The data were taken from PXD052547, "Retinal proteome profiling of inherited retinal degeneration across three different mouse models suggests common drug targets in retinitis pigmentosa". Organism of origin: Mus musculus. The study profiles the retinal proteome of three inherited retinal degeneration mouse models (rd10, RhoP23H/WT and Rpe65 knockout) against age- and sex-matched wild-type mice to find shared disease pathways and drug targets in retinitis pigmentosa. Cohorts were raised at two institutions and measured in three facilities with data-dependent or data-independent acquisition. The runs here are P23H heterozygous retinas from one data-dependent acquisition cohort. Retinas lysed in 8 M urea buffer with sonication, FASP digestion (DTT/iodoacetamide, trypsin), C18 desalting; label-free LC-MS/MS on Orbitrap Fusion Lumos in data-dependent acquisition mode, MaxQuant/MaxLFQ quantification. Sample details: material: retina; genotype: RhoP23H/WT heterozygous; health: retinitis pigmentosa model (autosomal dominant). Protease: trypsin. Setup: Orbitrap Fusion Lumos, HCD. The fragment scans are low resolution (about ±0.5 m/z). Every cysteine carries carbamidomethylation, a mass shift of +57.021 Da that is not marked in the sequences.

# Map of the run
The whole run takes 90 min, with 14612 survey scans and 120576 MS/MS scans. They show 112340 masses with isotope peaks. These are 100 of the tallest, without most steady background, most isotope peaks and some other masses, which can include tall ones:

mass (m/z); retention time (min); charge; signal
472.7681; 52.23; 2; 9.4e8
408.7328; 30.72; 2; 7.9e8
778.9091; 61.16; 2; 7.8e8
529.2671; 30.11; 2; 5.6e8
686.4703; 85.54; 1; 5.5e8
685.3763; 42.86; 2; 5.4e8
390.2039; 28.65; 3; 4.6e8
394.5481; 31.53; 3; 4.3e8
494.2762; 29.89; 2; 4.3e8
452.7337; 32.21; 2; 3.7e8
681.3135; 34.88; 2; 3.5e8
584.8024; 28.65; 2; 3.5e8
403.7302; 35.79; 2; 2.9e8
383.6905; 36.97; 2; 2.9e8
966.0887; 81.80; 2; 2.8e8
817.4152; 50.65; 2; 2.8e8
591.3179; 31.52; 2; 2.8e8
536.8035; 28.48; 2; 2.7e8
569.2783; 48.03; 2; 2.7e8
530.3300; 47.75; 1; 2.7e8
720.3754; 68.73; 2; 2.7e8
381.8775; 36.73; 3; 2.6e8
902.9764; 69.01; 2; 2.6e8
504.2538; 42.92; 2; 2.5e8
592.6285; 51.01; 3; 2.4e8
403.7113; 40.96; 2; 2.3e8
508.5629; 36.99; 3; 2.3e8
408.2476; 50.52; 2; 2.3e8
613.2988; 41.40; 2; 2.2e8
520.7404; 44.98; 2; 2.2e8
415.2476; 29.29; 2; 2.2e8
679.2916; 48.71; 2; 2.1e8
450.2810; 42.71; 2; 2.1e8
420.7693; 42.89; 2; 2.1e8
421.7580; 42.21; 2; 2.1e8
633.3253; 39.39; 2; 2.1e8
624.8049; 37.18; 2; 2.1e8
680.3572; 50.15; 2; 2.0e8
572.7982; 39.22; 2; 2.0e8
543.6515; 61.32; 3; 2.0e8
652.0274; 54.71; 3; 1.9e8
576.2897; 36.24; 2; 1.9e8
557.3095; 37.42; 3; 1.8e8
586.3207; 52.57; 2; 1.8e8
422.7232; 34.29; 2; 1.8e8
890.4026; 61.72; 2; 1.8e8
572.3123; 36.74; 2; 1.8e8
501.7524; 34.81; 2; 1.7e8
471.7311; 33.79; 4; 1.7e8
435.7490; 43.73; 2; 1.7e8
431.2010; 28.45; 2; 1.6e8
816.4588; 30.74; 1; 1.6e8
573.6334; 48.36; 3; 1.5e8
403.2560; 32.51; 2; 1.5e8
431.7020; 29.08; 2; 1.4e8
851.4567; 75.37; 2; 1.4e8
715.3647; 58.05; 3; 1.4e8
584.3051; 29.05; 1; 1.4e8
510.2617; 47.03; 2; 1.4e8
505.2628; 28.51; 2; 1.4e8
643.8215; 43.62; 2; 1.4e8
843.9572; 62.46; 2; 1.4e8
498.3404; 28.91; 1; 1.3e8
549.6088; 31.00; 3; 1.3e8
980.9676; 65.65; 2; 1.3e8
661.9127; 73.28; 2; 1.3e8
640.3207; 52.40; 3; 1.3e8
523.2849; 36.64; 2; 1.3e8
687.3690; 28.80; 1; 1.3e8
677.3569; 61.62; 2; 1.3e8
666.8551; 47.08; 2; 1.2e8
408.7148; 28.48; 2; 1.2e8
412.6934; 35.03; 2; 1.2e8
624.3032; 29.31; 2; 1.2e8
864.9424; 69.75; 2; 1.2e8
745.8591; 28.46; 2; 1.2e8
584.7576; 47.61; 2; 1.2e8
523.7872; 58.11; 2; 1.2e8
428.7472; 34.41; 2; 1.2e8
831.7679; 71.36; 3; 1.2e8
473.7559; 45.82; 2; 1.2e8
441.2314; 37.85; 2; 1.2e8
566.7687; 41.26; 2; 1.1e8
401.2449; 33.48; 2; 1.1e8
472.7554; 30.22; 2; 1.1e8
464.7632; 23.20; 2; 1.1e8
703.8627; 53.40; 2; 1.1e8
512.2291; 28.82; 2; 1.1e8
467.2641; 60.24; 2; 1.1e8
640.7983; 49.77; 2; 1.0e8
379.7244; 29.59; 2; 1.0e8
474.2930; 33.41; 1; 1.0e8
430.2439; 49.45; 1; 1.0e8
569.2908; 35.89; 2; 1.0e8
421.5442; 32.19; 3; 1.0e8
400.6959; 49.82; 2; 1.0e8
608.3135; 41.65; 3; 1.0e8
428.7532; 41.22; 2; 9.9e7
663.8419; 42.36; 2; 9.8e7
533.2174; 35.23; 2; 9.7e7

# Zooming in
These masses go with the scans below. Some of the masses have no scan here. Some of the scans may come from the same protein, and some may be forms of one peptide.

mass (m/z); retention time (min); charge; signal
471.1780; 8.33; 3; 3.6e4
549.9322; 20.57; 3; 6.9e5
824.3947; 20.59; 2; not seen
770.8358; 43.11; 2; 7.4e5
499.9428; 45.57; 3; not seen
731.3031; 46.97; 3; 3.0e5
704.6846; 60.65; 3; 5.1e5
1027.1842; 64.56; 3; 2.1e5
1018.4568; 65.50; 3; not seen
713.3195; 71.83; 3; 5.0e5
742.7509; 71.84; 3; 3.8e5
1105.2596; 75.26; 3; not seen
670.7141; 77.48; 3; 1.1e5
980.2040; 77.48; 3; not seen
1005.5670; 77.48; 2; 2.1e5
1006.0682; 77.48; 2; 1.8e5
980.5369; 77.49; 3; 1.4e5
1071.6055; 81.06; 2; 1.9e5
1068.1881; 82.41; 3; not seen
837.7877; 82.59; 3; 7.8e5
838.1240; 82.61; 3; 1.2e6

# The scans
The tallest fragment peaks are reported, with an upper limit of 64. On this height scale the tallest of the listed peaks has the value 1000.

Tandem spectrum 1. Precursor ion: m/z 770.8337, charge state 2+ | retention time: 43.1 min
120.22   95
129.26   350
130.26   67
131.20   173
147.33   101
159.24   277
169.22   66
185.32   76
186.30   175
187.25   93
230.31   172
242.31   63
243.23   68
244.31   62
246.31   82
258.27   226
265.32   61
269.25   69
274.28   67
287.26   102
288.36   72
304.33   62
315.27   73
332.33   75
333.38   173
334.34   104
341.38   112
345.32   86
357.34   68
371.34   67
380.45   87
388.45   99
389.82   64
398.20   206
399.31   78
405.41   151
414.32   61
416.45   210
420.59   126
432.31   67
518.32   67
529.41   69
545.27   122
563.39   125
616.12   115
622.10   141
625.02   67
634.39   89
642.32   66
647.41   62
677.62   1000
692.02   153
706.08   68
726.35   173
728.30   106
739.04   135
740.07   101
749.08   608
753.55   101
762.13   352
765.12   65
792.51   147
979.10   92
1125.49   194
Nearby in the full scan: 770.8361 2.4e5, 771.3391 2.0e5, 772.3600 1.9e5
Peaks accounted for:
y1	147.33
y2	246.31
y3	333.38
y4	420.59
y6	677.62
y7	792.51
y10	1125.49
y13(2+)	692.02
b2	159.24
b3	230.31
b4	287.26
b5	416.45
b6	563.39
b7	634.39
y1-H2O	129.26
y3-H2O	315.27
b4-H2O	269.25
b5-H2O	398.20
b6-H2O	545.27
a2	131.20
parent-H2O(2+)	762.13
immonium F	120.22
b5-H2O isotope	399.31
Candidate: SAAGEFADDPCSSVK
Match confidence: 0.99

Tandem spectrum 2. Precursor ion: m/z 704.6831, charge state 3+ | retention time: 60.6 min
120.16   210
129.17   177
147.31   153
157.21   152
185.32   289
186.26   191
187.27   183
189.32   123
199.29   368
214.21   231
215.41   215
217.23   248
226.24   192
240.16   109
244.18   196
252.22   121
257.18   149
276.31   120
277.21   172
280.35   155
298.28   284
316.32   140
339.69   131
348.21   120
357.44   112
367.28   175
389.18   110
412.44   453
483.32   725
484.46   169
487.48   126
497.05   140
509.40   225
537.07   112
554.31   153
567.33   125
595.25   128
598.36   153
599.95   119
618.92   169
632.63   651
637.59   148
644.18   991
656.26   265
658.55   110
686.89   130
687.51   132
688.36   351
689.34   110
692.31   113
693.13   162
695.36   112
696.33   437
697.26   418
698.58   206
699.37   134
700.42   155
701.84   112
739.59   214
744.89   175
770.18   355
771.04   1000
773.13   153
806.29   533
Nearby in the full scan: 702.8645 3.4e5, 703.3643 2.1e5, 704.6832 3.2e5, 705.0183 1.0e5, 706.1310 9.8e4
Peaks accounted for:
y2	276.31
y3	389.18
y6	688.36
y13(2+)	770.18
y14(2+)	806.29
b5-H2O	483.32
b6-H2O	554.31
b3 or y5(2+)	316.32
y11(2+) or y17(3+)	632.63
parent-H2O(3+)	698.58
immonium F	120.16
b5-H2O isotope	484.46
y6 isotope	689.34
Candidate: ESVNAAFEMTLTEGNKLEK as its M+1 isotope
Match confidence: 0.45
Other candidates: ESVNAAFEMTLTEGN[Deamidated]KLEK (prob. 0.25)
Deamidation and a 13C precursor both add about 1 Da.

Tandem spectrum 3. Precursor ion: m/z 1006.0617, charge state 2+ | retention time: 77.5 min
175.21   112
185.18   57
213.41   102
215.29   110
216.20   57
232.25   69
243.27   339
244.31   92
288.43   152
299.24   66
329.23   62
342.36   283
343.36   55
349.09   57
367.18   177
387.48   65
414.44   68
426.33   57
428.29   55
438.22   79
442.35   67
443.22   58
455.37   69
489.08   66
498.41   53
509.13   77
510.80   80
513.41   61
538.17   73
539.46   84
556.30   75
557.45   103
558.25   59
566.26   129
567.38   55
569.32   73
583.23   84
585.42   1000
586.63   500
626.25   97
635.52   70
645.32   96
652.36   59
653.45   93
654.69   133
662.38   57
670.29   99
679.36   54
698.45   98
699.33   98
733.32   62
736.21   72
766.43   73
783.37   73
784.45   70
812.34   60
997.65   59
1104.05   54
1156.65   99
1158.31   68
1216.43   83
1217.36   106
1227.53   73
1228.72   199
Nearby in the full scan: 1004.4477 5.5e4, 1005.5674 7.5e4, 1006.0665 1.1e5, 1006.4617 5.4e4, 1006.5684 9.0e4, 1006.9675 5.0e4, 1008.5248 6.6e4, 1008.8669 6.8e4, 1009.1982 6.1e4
Peaks accounted for:
y1	175.21
y2	288.43
y3	387.48
y5	585.42
y6	698.45
y11	1228.72
b2	243.27
b3	342.36
b4	455.37
b5	556.30
b6	670.29
b7	783.37
b6-H2O	652.36
b6-NH3	653.45
b7-NH3	766.43
a2	215.29
Candidate: LEVLTNLAN[Deamidated]ETNIPTVLR
Match confidence: 0.40
Other candidates: LEVLTNLANETNIPTVLR as its M+1 isotope (prob. 0.25); LEVLTNLANETN[Deamidated]IPTVLR (prob. 0.10); LEVLTN[Deamidated]LANETNIPTVLR (prob. 0.10)

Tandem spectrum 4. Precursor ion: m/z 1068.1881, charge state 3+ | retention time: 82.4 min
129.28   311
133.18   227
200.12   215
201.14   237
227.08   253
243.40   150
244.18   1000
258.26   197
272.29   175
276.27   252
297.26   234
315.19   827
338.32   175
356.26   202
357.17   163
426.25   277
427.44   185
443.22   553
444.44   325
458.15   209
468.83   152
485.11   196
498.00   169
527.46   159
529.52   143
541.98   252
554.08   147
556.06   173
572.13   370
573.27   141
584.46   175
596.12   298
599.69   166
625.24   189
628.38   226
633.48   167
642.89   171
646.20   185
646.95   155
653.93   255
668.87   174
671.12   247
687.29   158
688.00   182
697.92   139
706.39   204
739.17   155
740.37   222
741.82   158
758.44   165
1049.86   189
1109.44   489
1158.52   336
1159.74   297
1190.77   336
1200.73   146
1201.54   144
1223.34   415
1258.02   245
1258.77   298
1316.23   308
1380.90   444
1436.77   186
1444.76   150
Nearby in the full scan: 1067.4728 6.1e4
Peaks accounted for:
y2	276.27
y6	706.39
y11	1190.77
y11(2+)	596.12
y21(2+)	1109.44
y22(2+)	1158.52
b2	244.18
b3	315.19
b4	443.22
b6	687.29
b7	758.44
y2-H2O	258.26
b2-NH3	227.08
b3-H2O	297.26
b4-NH3	426.25
b7-H2O	740.37
Candidate: DQAQEDAQVAAEILEIADTPSGDKTSLETR as its M+1 isotope
Match confidence: 0.50
Other candidates: DQAQEDAQ[Deamidated]VAAEILEIADTPSGDKTSLETR (prob. 0.35)
Deamidation and a 13C precursor both add about 1 Da.

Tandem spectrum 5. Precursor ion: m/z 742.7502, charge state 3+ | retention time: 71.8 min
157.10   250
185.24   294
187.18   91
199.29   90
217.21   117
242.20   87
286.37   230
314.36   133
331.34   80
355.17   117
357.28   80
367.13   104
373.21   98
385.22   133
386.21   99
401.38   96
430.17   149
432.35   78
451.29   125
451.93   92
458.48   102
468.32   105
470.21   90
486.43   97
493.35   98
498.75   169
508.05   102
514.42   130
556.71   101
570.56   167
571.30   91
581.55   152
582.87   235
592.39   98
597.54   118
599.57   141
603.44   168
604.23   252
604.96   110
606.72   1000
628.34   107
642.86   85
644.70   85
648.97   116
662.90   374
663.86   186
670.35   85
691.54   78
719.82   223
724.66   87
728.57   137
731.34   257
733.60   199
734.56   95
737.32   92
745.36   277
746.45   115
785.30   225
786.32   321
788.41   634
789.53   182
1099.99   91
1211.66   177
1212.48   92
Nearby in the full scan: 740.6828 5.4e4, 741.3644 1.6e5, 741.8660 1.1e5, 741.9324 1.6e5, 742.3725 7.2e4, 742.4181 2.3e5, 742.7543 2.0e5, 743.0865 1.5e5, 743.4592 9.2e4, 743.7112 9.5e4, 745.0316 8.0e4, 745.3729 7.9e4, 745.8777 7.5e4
Peaks accounted for: no ion series assigned
Candidate: unidentified

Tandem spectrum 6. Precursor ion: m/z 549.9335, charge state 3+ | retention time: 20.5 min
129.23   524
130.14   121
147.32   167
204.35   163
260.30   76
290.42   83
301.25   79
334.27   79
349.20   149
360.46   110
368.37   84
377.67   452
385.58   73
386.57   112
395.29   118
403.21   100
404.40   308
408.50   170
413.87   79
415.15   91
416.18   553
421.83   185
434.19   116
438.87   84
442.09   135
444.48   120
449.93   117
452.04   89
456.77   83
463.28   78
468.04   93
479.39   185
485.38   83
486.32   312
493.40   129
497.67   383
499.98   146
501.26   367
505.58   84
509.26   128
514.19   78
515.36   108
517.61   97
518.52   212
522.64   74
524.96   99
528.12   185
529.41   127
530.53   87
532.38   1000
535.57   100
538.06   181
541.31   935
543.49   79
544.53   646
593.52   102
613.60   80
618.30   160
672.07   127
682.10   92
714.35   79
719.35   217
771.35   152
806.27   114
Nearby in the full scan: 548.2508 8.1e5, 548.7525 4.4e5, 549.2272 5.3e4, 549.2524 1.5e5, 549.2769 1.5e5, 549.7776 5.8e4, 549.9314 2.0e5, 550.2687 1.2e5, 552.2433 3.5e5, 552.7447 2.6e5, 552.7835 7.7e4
Peaks accounted for:
y1	147.32
y5	618.30
y6	719.35
y7	806.27
y9(2+)	468.04
y10(2+)	518.52
b8	714.35
b9	771.35
b9(2+)	386.57
b10(2+)	421.83
y1-H2O	129.23
Candidate: KGTPASATGASTSSHCK
Match confidence: 0.95

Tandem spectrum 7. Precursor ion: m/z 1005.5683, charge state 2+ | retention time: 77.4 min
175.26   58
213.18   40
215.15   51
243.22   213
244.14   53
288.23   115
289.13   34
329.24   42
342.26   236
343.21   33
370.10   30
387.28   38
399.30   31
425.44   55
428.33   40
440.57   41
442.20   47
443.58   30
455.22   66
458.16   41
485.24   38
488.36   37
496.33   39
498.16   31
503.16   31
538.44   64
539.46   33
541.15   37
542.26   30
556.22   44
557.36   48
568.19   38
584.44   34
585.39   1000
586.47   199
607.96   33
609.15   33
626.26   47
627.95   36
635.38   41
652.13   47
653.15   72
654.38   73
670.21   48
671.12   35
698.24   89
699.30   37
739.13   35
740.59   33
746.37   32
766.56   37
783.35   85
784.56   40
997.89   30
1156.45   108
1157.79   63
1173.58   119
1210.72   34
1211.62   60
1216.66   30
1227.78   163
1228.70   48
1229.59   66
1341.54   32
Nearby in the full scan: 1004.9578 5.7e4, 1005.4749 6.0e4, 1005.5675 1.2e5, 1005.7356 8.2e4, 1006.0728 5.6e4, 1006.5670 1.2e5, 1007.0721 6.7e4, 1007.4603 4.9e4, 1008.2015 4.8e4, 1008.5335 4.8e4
Peaks accounted for:
y1	175.26
y2	288.23
y3	387.28
y4	488.36
y5	585.39
y6	698.24
y10	1156.45
y11	1227.78
b2	243.22
b3	342.26
b4	455.22
b5	556.22
b7	783.35
y11-NH3	1210.72
b5-H2O	538.44
b7-NH3	766.56
a2	215.15
y5 isotope	586.47
y6 isotope	699.30
y11 isotope	1228.70
Candidate: LEVLTNLANETNIPTVLR
Match confidence: 0.99

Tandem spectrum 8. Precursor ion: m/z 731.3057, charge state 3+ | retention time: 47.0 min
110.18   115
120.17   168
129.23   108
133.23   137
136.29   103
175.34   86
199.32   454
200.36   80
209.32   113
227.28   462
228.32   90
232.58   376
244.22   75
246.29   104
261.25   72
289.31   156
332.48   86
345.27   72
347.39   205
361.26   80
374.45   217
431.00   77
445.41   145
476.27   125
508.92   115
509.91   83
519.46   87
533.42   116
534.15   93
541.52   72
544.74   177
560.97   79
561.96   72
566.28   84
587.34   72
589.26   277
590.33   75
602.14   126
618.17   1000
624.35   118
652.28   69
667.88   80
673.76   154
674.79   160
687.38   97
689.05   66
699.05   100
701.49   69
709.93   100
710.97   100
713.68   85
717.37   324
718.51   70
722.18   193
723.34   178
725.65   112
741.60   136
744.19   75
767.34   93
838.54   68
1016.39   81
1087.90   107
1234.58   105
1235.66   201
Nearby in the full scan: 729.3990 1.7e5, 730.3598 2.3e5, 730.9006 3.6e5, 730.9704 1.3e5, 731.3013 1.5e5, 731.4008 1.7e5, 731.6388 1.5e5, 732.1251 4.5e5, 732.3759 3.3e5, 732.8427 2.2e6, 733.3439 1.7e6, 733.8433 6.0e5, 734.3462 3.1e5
Peaks accounted for:
y10(2+)	652.28
b10(2+)	602.14
b12(2+)	710.97
y5-NH3	624.35
b13-H2O(2+)	767.34
y14(3+) or b5-H2O	566.28
parent-H2O(3+)	725.65
immonium Y	136.29
Candidate: SMMM[Oxidation]SYAAER[Dimethyl]SMMSSYER
Match confidence: 0.20
Other candidates: SMM[Oxidation]MSYAAER[Dimethyl]SMMSSYER (prob. 0.10)
The site of the modification is ambiguous.

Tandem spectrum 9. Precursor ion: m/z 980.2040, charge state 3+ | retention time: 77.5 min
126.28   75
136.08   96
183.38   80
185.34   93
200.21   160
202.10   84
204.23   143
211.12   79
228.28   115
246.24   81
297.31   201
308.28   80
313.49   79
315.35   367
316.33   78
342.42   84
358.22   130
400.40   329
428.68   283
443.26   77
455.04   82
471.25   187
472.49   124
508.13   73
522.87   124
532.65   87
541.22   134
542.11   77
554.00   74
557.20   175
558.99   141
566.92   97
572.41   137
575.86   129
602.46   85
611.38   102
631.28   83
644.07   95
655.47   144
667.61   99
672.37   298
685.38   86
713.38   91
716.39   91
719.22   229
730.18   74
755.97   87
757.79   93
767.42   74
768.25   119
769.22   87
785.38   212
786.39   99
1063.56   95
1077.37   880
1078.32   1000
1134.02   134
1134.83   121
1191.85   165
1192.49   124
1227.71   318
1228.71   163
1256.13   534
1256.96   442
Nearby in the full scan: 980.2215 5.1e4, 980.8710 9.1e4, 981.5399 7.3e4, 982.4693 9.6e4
Peaks accounted for:
y2	246.24
y12	1227.71
y20(2+)	1077.37
y22(2+)	1191.85
y23(2+)	1256.13
b3	315.35
b5	557.20
b6	672.37
b7	785.38
y2-H2O	228.28
y3-NH3	358.22
b7-H2O	767.42
immonium Y	136.08
b7 isotope	786.39
y12 isotope	1228.71
Candidate: ISNIEDLPPLYTLNKPLLSGISNAEAR
Match confidence: 0.90

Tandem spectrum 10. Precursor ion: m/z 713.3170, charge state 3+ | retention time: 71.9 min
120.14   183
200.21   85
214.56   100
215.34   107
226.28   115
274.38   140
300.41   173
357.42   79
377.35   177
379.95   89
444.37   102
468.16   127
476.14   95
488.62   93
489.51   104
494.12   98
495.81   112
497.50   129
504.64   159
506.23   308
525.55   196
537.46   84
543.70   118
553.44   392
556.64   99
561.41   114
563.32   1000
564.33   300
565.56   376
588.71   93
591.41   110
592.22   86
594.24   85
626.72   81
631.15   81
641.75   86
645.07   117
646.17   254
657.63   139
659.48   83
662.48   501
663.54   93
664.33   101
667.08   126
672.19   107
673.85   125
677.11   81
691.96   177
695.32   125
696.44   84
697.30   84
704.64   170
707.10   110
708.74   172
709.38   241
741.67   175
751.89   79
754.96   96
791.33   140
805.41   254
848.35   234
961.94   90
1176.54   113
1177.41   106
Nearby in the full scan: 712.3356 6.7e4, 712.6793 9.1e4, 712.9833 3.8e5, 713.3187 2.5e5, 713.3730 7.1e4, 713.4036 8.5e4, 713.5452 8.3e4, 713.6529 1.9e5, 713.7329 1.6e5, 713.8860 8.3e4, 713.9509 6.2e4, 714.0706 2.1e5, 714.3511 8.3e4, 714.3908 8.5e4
Peaks accounted for:
y3	377.35
y4	506.23
y5	563.32
y6	662.48
y7	791.33
y8	848.35
y11(2+)	565.56
y12(2+)	594.24
b10(2+)	553.44
b11	1176.54
b11(2+)	588.71
b13(2+)	673.85
b6-H2O	672.19
parent-H2O(3+)	707.10
immonium F	120.14
y5 isotope	564.33
y6 isotope	663.54
b11 isotope	1177.41
Candidate: ELGDDCNFGPALGEVGEAMR as its M+1 isotope
Match confidence: 0.90

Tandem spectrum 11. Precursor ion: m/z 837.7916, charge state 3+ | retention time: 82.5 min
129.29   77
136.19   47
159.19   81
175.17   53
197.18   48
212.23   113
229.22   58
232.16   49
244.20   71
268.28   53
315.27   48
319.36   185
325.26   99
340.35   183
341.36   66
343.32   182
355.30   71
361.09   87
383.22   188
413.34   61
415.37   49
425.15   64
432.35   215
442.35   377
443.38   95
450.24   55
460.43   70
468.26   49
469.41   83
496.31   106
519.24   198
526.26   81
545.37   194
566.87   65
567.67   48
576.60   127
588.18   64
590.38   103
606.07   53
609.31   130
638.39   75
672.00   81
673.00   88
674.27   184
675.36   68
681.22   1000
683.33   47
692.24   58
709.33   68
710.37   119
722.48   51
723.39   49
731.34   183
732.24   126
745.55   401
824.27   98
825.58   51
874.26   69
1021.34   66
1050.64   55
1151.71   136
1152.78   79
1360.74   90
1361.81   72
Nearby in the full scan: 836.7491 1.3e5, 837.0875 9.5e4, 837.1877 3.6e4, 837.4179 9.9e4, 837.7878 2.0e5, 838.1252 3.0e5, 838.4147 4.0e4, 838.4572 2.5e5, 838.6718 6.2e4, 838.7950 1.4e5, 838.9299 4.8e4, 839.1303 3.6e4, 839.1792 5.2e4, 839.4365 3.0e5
Peaks accounted for:
y1	175.17
y2	232.16
y3	319.36
y4	432.35
y5	545.37
y7	745.55
y12	1360.74
y12(2+)	681.22
y13(2+)	731.34
b2	244.20
b3	343.32
b4	442.35
b6	638.39
b7(2+)	355.30
b9(2+)	469.41
b10	1050.64
b10(2+)	526.26
b11	1151.71
b11(2+)	576.60
y4-NH3	415.37
y12-H2O(2+)	672.00
y13-H2O(2+)	722.48
b3-H2O	325.26
b13-H2O(2+)	673.00
a3	315.27
b4 isotope	443.38
b11 isotope	1152.78
y12 isotope	1361.81
Candidate: DKVVPVADIITPNQFEAELLSGR
Match confidence: 0.99

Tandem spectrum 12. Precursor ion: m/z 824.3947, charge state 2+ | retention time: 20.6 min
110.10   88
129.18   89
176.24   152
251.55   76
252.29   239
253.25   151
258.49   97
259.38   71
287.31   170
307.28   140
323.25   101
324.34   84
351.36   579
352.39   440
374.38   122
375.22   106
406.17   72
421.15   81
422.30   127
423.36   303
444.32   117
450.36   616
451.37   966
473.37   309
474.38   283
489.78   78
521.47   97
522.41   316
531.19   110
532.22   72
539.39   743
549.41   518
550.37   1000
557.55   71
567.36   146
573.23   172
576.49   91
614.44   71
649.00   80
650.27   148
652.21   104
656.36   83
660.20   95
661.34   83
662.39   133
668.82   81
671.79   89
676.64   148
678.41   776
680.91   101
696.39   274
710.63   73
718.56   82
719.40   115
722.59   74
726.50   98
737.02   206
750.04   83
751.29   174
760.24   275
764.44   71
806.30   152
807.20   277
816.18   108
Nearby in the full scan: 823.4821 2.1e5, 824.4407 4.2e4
Peaks accounted for:
y2	307.28
y3	444.32
y4	531.19
y6	719.40
y7	806.30
b3	287.31
y1-H2O	129.18
b8-H2O	696.39
immonium H	110.10
Candidate: KGTPASATGASTSSHCK
Match confidence: 0.99

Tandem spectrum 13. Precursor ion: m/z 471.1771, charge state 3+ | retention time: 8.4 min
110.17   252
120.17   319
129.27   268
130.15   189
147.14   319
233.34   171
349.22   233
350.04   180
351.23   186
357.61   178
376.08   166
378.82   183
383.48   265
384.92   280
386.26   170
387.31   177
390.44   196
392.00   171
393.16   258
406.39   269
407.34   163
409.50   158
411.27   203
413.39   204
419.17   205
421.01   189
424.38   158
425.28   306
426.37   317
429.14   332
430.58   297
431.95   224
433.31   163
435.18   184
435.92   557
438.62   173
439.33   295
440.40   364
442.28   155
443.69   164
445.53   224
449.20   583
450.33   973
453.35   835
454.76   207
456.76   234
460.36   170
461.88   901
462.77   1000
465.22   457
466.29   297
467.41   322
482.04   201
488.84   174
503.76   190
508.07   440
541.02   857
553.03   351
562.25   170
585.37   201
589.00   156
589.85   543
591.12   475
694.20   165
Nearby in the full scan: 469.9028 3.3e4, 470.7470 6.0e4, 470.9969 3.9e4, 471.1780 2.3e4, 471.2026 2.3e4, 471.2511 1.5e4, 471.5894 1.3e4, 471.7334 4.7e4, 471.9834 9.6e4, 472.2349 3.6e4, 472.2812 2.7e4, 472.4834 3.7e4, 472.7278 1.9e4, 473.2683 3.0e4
Peaks accounted for:
y3	482.04
b4	585.37
b5(2+)	357.61
Candidate: EYYEEESCM[Oxidation]R
Match confidence: 0.90

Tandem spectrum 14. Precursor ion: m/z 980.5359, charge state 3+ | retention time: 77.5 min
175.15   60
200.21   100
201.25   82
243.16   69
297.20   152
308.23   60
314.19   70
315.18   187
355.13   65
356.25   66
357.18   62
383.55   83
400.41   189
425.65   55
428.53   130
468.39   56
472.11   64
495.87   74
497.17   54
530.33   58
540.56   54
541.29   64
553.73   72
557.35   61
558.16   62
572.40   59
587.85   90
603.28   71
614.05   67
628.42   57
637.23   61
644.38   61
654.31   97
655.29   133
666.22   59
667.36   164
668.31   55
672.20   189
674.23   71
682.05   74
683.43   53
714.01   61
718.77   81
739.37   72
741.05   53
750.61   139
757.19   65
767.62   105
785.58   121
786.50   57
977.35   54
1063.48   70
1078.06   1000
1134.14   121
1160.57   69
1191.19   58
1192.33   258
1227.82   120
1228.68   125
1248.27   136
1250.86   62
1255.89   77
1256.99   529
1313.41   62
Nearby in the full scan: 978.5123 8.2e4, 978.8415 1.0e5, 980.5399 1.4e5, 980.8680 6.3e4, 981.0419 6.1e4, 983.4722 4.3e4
Peaks accounted for:
y1	175.15
y12	1228.68
y20(2+)	1078.06
y22(2+)	1192.33
y23(2+)	1256.99
y24(2+)	1313.41
b3	315.18
b5	557.35
b6	672.20
b7	785.58
b11	1255.89
b3-H2O	297.20
b6-H2O	654.31
b6-NH3	655.29
b7-H2O	767.62
a4	400.41
a11	1227.82
b4 or y4-H2O	428.53
b7 isotope	786.50
Candidate: ISNIEDLPPLYTLNKPLLSGISN[Deamidated]AEAR
Match confidence: 0.40
Other candidates: ISNIEDLPPLYTLN[Deamidated]KPLLSGISNAEAR (prob. 0.25); ISNIEDLPPLYTLNKPLLSGISNAEAR as its M+1 isotope (prob. 0.10)

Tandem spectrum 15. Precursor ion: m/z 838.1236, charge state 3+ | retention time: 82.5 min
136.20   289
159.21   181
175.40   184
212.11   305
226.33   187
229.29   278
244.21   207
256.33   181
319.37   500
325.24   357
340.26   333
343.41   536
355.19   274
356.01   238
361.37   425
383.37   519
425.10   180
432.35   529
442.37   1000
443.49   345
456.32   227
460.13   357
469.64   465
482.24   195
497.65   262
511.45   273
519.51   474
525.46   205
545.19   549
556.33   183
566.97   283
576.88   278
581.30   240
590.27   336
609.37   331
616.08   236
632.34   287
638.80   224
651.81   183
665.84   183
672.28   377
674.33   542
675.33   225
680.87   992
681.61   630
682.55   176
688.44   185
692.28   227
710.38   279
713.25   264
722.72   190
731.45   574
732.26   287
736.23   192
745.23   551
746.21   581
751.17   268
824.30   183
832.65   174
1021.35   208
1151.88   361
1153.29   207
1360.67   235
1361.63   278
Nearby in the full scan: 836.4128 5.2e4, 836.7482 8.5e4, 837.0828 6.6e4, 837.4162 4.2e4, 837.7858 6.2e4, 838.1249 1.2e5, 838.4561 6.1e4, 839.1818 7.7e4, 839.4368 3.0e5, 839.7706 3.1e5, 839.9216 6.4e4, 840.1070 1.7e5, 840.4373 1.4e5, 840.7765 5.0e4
Peaks accounted for:
y1	175.40
y3	319.37
y4	432.35
y5	545.19
y6	674.33
y11(2+)	632.34
y12	1360.67
y12(2+)	680.87
y13(2+)	731.45
b2	244.21
b3	343.41
b4	442.37
b7(2+)	355.19
b9(2+)	469.64
b11	1151.88
b14(2+)	746.21
b2-H2O	226.33
b3-H2O	325.24
b12-H2O(2+)	616.08
y9(2+) or a5	511.45
b4 isotope	443.49
y6 isotope	675.33
Candidate: DKVVPVADIITPNQFEAELLSGR as its M+1 isotope
Match confidence: 0.90

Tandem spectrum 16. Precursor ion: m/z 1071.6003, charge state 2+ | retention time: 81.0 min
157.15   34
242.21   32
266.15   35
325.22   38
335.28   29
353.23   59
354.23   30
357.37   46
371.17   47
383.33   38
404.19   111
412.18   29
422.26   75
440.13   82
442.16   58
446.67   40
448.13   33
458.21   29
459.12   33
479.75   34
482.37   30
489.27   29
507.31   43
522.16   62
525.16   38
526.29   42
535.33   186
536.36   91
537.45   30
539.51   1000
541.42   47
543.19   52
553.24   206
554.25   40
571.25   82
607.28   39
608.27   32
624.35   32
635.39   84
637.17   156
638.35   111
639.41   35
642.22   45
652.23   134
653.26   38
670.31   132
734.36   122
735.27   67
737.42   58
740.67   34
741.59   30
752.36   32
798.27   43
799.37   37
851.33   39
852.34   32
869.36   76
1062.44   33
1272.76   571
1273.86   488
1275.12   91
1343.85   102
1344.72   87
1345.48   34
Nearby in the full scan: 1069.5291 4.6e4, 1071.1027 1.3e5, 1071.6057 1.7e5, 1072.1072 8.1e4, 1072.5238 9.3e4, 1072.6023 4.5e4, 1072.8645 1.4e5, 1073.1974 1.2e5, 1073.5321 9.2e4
Peaks accounted for:
y4	442.16
y6	638.35
y7	737.42
y12	1272.76
y12(2+)	637.17
y13	1343.85
b4	371.17
b5	458.21
b6	571.25
b7	670.31
b8	798.27
b9	869.36
y1-H2O	157.15
b3-H2O	266.15
b4-H2O	353.23
b5-H2O	440.13
b6-H2O	553.24
b7-H2O	652.23
b9-H2O	851.33
a6	543.19
a7	642.22
y10(2+) or y5	539.51
y6 isotope	639.41
y12 isotope	1273.86
y13 isotope	1344.72
Candidate: EGPSSIVQAPPVLEVVPPLGR as its M+1 isotope
Match confidence: 0.90

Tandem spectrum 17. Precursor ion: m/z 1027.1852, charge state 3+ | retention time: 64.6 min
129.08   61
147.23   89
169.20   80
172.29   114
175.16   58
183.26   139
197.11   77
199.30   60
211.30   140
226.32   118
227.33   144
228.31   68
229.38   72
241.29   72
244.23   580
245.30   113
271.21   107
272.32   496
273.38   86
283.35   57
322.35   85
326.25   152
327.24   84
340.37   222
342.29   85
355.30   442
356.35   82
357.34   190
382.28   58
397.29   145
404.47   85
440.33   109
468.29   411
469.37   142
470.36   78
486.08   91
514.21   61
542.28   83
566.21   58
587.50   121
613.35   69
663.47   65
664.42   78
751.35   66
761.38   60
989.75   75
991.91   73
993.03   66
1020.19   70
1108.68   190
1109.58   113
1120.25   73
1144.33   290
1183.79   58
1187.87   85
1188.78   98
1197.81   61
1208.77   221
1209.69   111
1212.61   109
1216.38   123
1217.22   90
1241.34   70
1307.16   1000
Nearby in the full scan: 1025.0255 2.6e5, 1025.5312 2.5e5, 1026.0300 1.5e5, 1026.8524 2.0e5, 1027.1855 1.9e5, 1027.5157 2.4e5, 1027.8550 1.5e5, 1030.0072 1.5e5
Peaks accounted for:
y1	147.23
y2	244.23
y3	357.34
y20(2+)	1108.68
y21(2+)	1144.33
y22(2+)	1208.77
y27(3+)	989.75
b2	211.30
b4	468.29
b6	664.42
b7(2+)	397.29
b19(2+)	1020.19
b23(2+)	1241.34
y2-H2O	226.32
b3-H2O	322.35
b22-H2O(2+)	1188.78
a2	183.26
a4	440.33
b3 or y3-NH3	340.37
Candidate: LPEQPVEAPSEIADSSMTRPQ[Deamidated]ESLELPK
Match confidence: 0.70
Other candidates: LPEQPVEAPSEIADSSMTRPQESLELPK as its M+1 isotope (prob. 0.05)
Deamidation and a 13C precursor both add about 1 Da.

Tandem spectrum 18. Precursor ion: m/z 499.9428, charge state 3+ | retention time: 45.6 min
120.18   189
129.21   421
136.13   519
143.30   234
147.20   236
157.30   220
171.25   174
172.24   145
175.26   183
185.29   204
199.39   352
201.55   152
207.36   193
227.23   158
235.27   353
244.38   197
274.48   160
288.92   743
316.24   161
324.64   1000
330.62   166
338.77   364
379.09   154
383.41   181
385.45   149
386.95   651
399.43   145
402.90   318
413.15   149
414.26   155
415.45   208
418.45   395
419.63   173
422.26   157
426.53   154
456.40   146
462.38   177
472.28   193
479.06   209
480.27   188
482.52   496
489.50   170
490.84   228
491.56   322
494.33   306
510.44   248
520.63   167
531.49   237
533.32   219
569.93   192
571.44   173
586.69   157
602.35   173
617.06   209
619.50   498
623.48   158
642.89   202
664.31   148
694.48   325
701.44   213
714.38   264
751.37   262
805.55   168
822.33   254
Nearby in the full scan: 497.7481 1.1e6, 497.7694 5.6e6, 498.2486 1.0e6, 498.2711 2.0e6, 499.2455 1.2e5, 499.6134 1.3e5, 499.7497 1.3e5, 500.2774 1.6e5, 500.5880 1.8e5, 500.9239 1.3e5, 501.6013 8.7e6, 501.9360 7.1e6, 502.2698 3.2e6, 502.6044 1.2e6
Peaks accounted for:
y1	147.20
y5	623.48
y6	694.48
y7	822.33
y11(2+)	617.06
b6(2+)	338.77
b7(2+)	402.90
y1-H2O	129.21
b4-H2O	462.38
parent-H2O(3+)	494.33
immonium F	120.18
Candidate: KHVN[Deamidated]PVQALSEFK
Match confidence: 0.75
Other candidates: KHVNPVQALSEFK as its M+1 isotope (prob. 0.15)

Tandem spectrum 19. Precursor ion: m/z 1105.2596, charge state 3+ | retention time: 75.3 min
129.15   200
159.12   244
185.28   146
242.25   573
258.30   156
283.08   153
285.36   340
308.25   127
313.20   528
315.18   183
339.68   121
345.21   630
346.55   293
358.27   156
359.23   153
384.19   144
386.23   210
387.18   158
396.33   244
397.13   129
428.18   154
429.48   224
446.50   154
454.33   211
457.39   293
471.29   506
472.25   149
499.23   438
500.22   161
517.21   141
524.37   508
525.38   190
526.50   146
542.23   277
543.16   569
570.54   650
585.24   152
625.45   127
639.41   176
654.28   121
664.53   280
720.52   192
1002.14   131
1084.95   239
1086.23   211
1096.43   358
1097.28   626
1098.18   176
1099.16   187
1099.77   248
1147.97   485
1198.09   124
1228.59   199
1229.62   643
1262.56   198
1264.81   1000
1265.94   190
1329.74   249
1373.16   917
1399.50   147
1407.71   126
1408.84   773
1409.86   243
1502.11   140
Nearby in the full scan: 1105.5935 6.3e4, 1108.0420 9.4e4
Peaks accounted for:
y3	345.21
y4	446.50
y5	517.21
y6	664.53
y10(2+)	543.16
y21(2+)	1096.43
y23(2+)	1228.59
y27(2+)	1407.71
b2	185.28
b3	242.25
b4	313.20
b5	499.23
b6	570.54
y1-H2O	129.15
b7-H2O	639.41
b13-NH3	1329.74
parent-H2O(3+)	1099.16
immonium W	159.12
b5 isotope	500.22
Candidate: LAGAWASEAYTPQGLKPVSTEAPPIIFATPTK as its M+1 isotope
Match confidence: 0.80
Other candidates: LAGAWASEAYTPQ[Deamidated]GLKPVSTEAPPIIFATPTK (prob. 0.05)
Deamidation and a 13C precursor both add about 1 Da.

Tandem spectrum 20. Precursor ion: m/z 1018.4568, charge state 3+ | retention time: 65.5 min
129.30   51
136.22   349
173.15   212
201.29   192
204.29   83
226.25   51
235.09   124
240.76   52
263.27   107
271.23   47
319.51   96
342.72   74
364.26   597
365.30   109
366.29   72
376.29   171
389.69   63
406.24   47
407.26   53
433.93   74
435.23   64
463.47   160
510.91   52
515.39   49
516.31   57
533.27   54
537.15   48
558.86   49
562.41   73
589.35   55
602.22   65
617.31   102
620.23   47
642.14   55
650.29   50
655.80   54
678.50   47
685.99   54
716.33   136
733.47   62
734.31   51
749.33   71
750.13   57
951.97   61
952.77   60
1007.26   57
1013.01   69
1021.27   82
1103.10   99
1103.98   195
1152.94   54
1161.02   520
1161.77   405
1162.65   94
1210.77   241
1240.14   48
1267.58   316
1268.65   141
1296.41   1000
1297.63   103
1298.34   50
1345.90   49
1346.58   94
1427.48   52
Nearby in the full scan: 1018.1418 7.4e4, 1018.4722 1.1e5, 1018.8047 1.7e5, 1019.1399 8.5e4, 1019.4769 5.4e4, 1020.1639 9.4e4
Peaks accounted for:
y5	533.27
y20(2+)	1103.98
y21(2+)	1161.02
y22(2+)	1210.77
y23(2+)	1267.58
y24(2+)	1296.41
y25(2+)	1345.90
y26(2+)	1427.48
b2	201.29
b3	364.26
b4	463.47
y5-H2O	515.39
y5-NH3	516.31
b6-NH3	617.31
a2	173.15
immonium Y	136.22
b3 isotope	365.30
Candidate: SIYVGNVDYGATAEELEAHFHGCGSVN[Deamidated]R
Match confidence: 0.65

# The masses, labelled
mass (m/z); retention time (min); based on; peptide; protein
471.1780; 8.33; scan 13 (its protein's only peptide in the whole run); EYYEEESCM[Oxidation]R; Abhd2 (rests on one peptide)
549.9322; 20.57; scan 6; KGTPASATGASTSSHCK; Tcof1
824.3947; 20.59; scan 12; KGTPASATGASTSSHCK; Tcof1
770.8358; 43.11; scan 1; SAAGEFADDPCSSVK; Ctnna1
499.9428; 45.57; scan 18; KHVN[Deamidated]PVQALSEFK (modification uncertain); Ctnna1
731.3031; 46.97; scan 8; SMMM[Oxidation]SYAAER[Dimethyl]SMMSSYER (only a guess); Son, if the peptide is right
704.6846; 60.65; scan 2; ESVNAAFEMTLTEGNKLEK as its M+1 isotope (only a guess); Echs1, if the peptide is right
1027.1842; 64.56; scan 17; LPEQPVEAPSEIADSSMTRPQ[Deamidated]ESLELPK (uncertain); Son, if the peptide is right
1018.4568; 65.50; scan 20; SIYVGNVDYGATAEELEAHFHGCGSVN[Deamidated]R (uncertain); Pabpn1, if the peptide is right
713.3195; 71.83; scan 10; ELGDDCNFGPALGEVGEAMR as its M+1 isotope; Sh3gl2
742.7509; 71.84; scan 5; unknown; -
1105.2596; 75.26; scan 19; LAGAWASEAYTPQGLKPVSTEAPPIIFATPTK as its M+1 isotope (uncertain); Cox7a2l
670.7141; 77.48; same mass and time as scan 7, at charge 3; LEVLTNLANETNIPTVLR; Ap3b2
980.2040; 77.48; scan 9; ISNIEDLPPLYTLNKPLLSGISNAEAR; Adarb1
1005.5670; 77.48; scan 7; LEVLTNLANETNIPTVLR; Ap3b2
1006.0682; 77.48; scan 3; LEVLTNLAN[Deamidated]ETNIPTVLR (only a guess); Ap3b2, if the peptide is right
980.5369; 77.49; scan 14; ISNIEDLPPLYTLNKPLLSGISN[Deamidated]AEAR (only a guess); Adarb1, if the peptide is right
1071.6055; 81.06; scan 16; EGPSSIVQAPPVLEVVPPLGR as its M+1 isotope; Cdc42ep4
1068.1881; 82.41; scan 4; DQAQEDAQVAAEILEIADTPSGDKTSLETR as its M+1 isotope (uncertain); Anxa6
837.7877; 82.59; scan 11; DKVVPVADIITPNQFEAELLSGR; Pdxk
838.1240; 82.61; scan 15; DKVVPVADIITPNQFEAELLSGR as its M+1 isotope; Pdxk

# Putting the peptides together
- Scans 1 and 18: 2 peptides of Catenin alpha-1 (Ctnna1, P26231). These scans cover residues 106-120 and 889-901 of its 906 residues.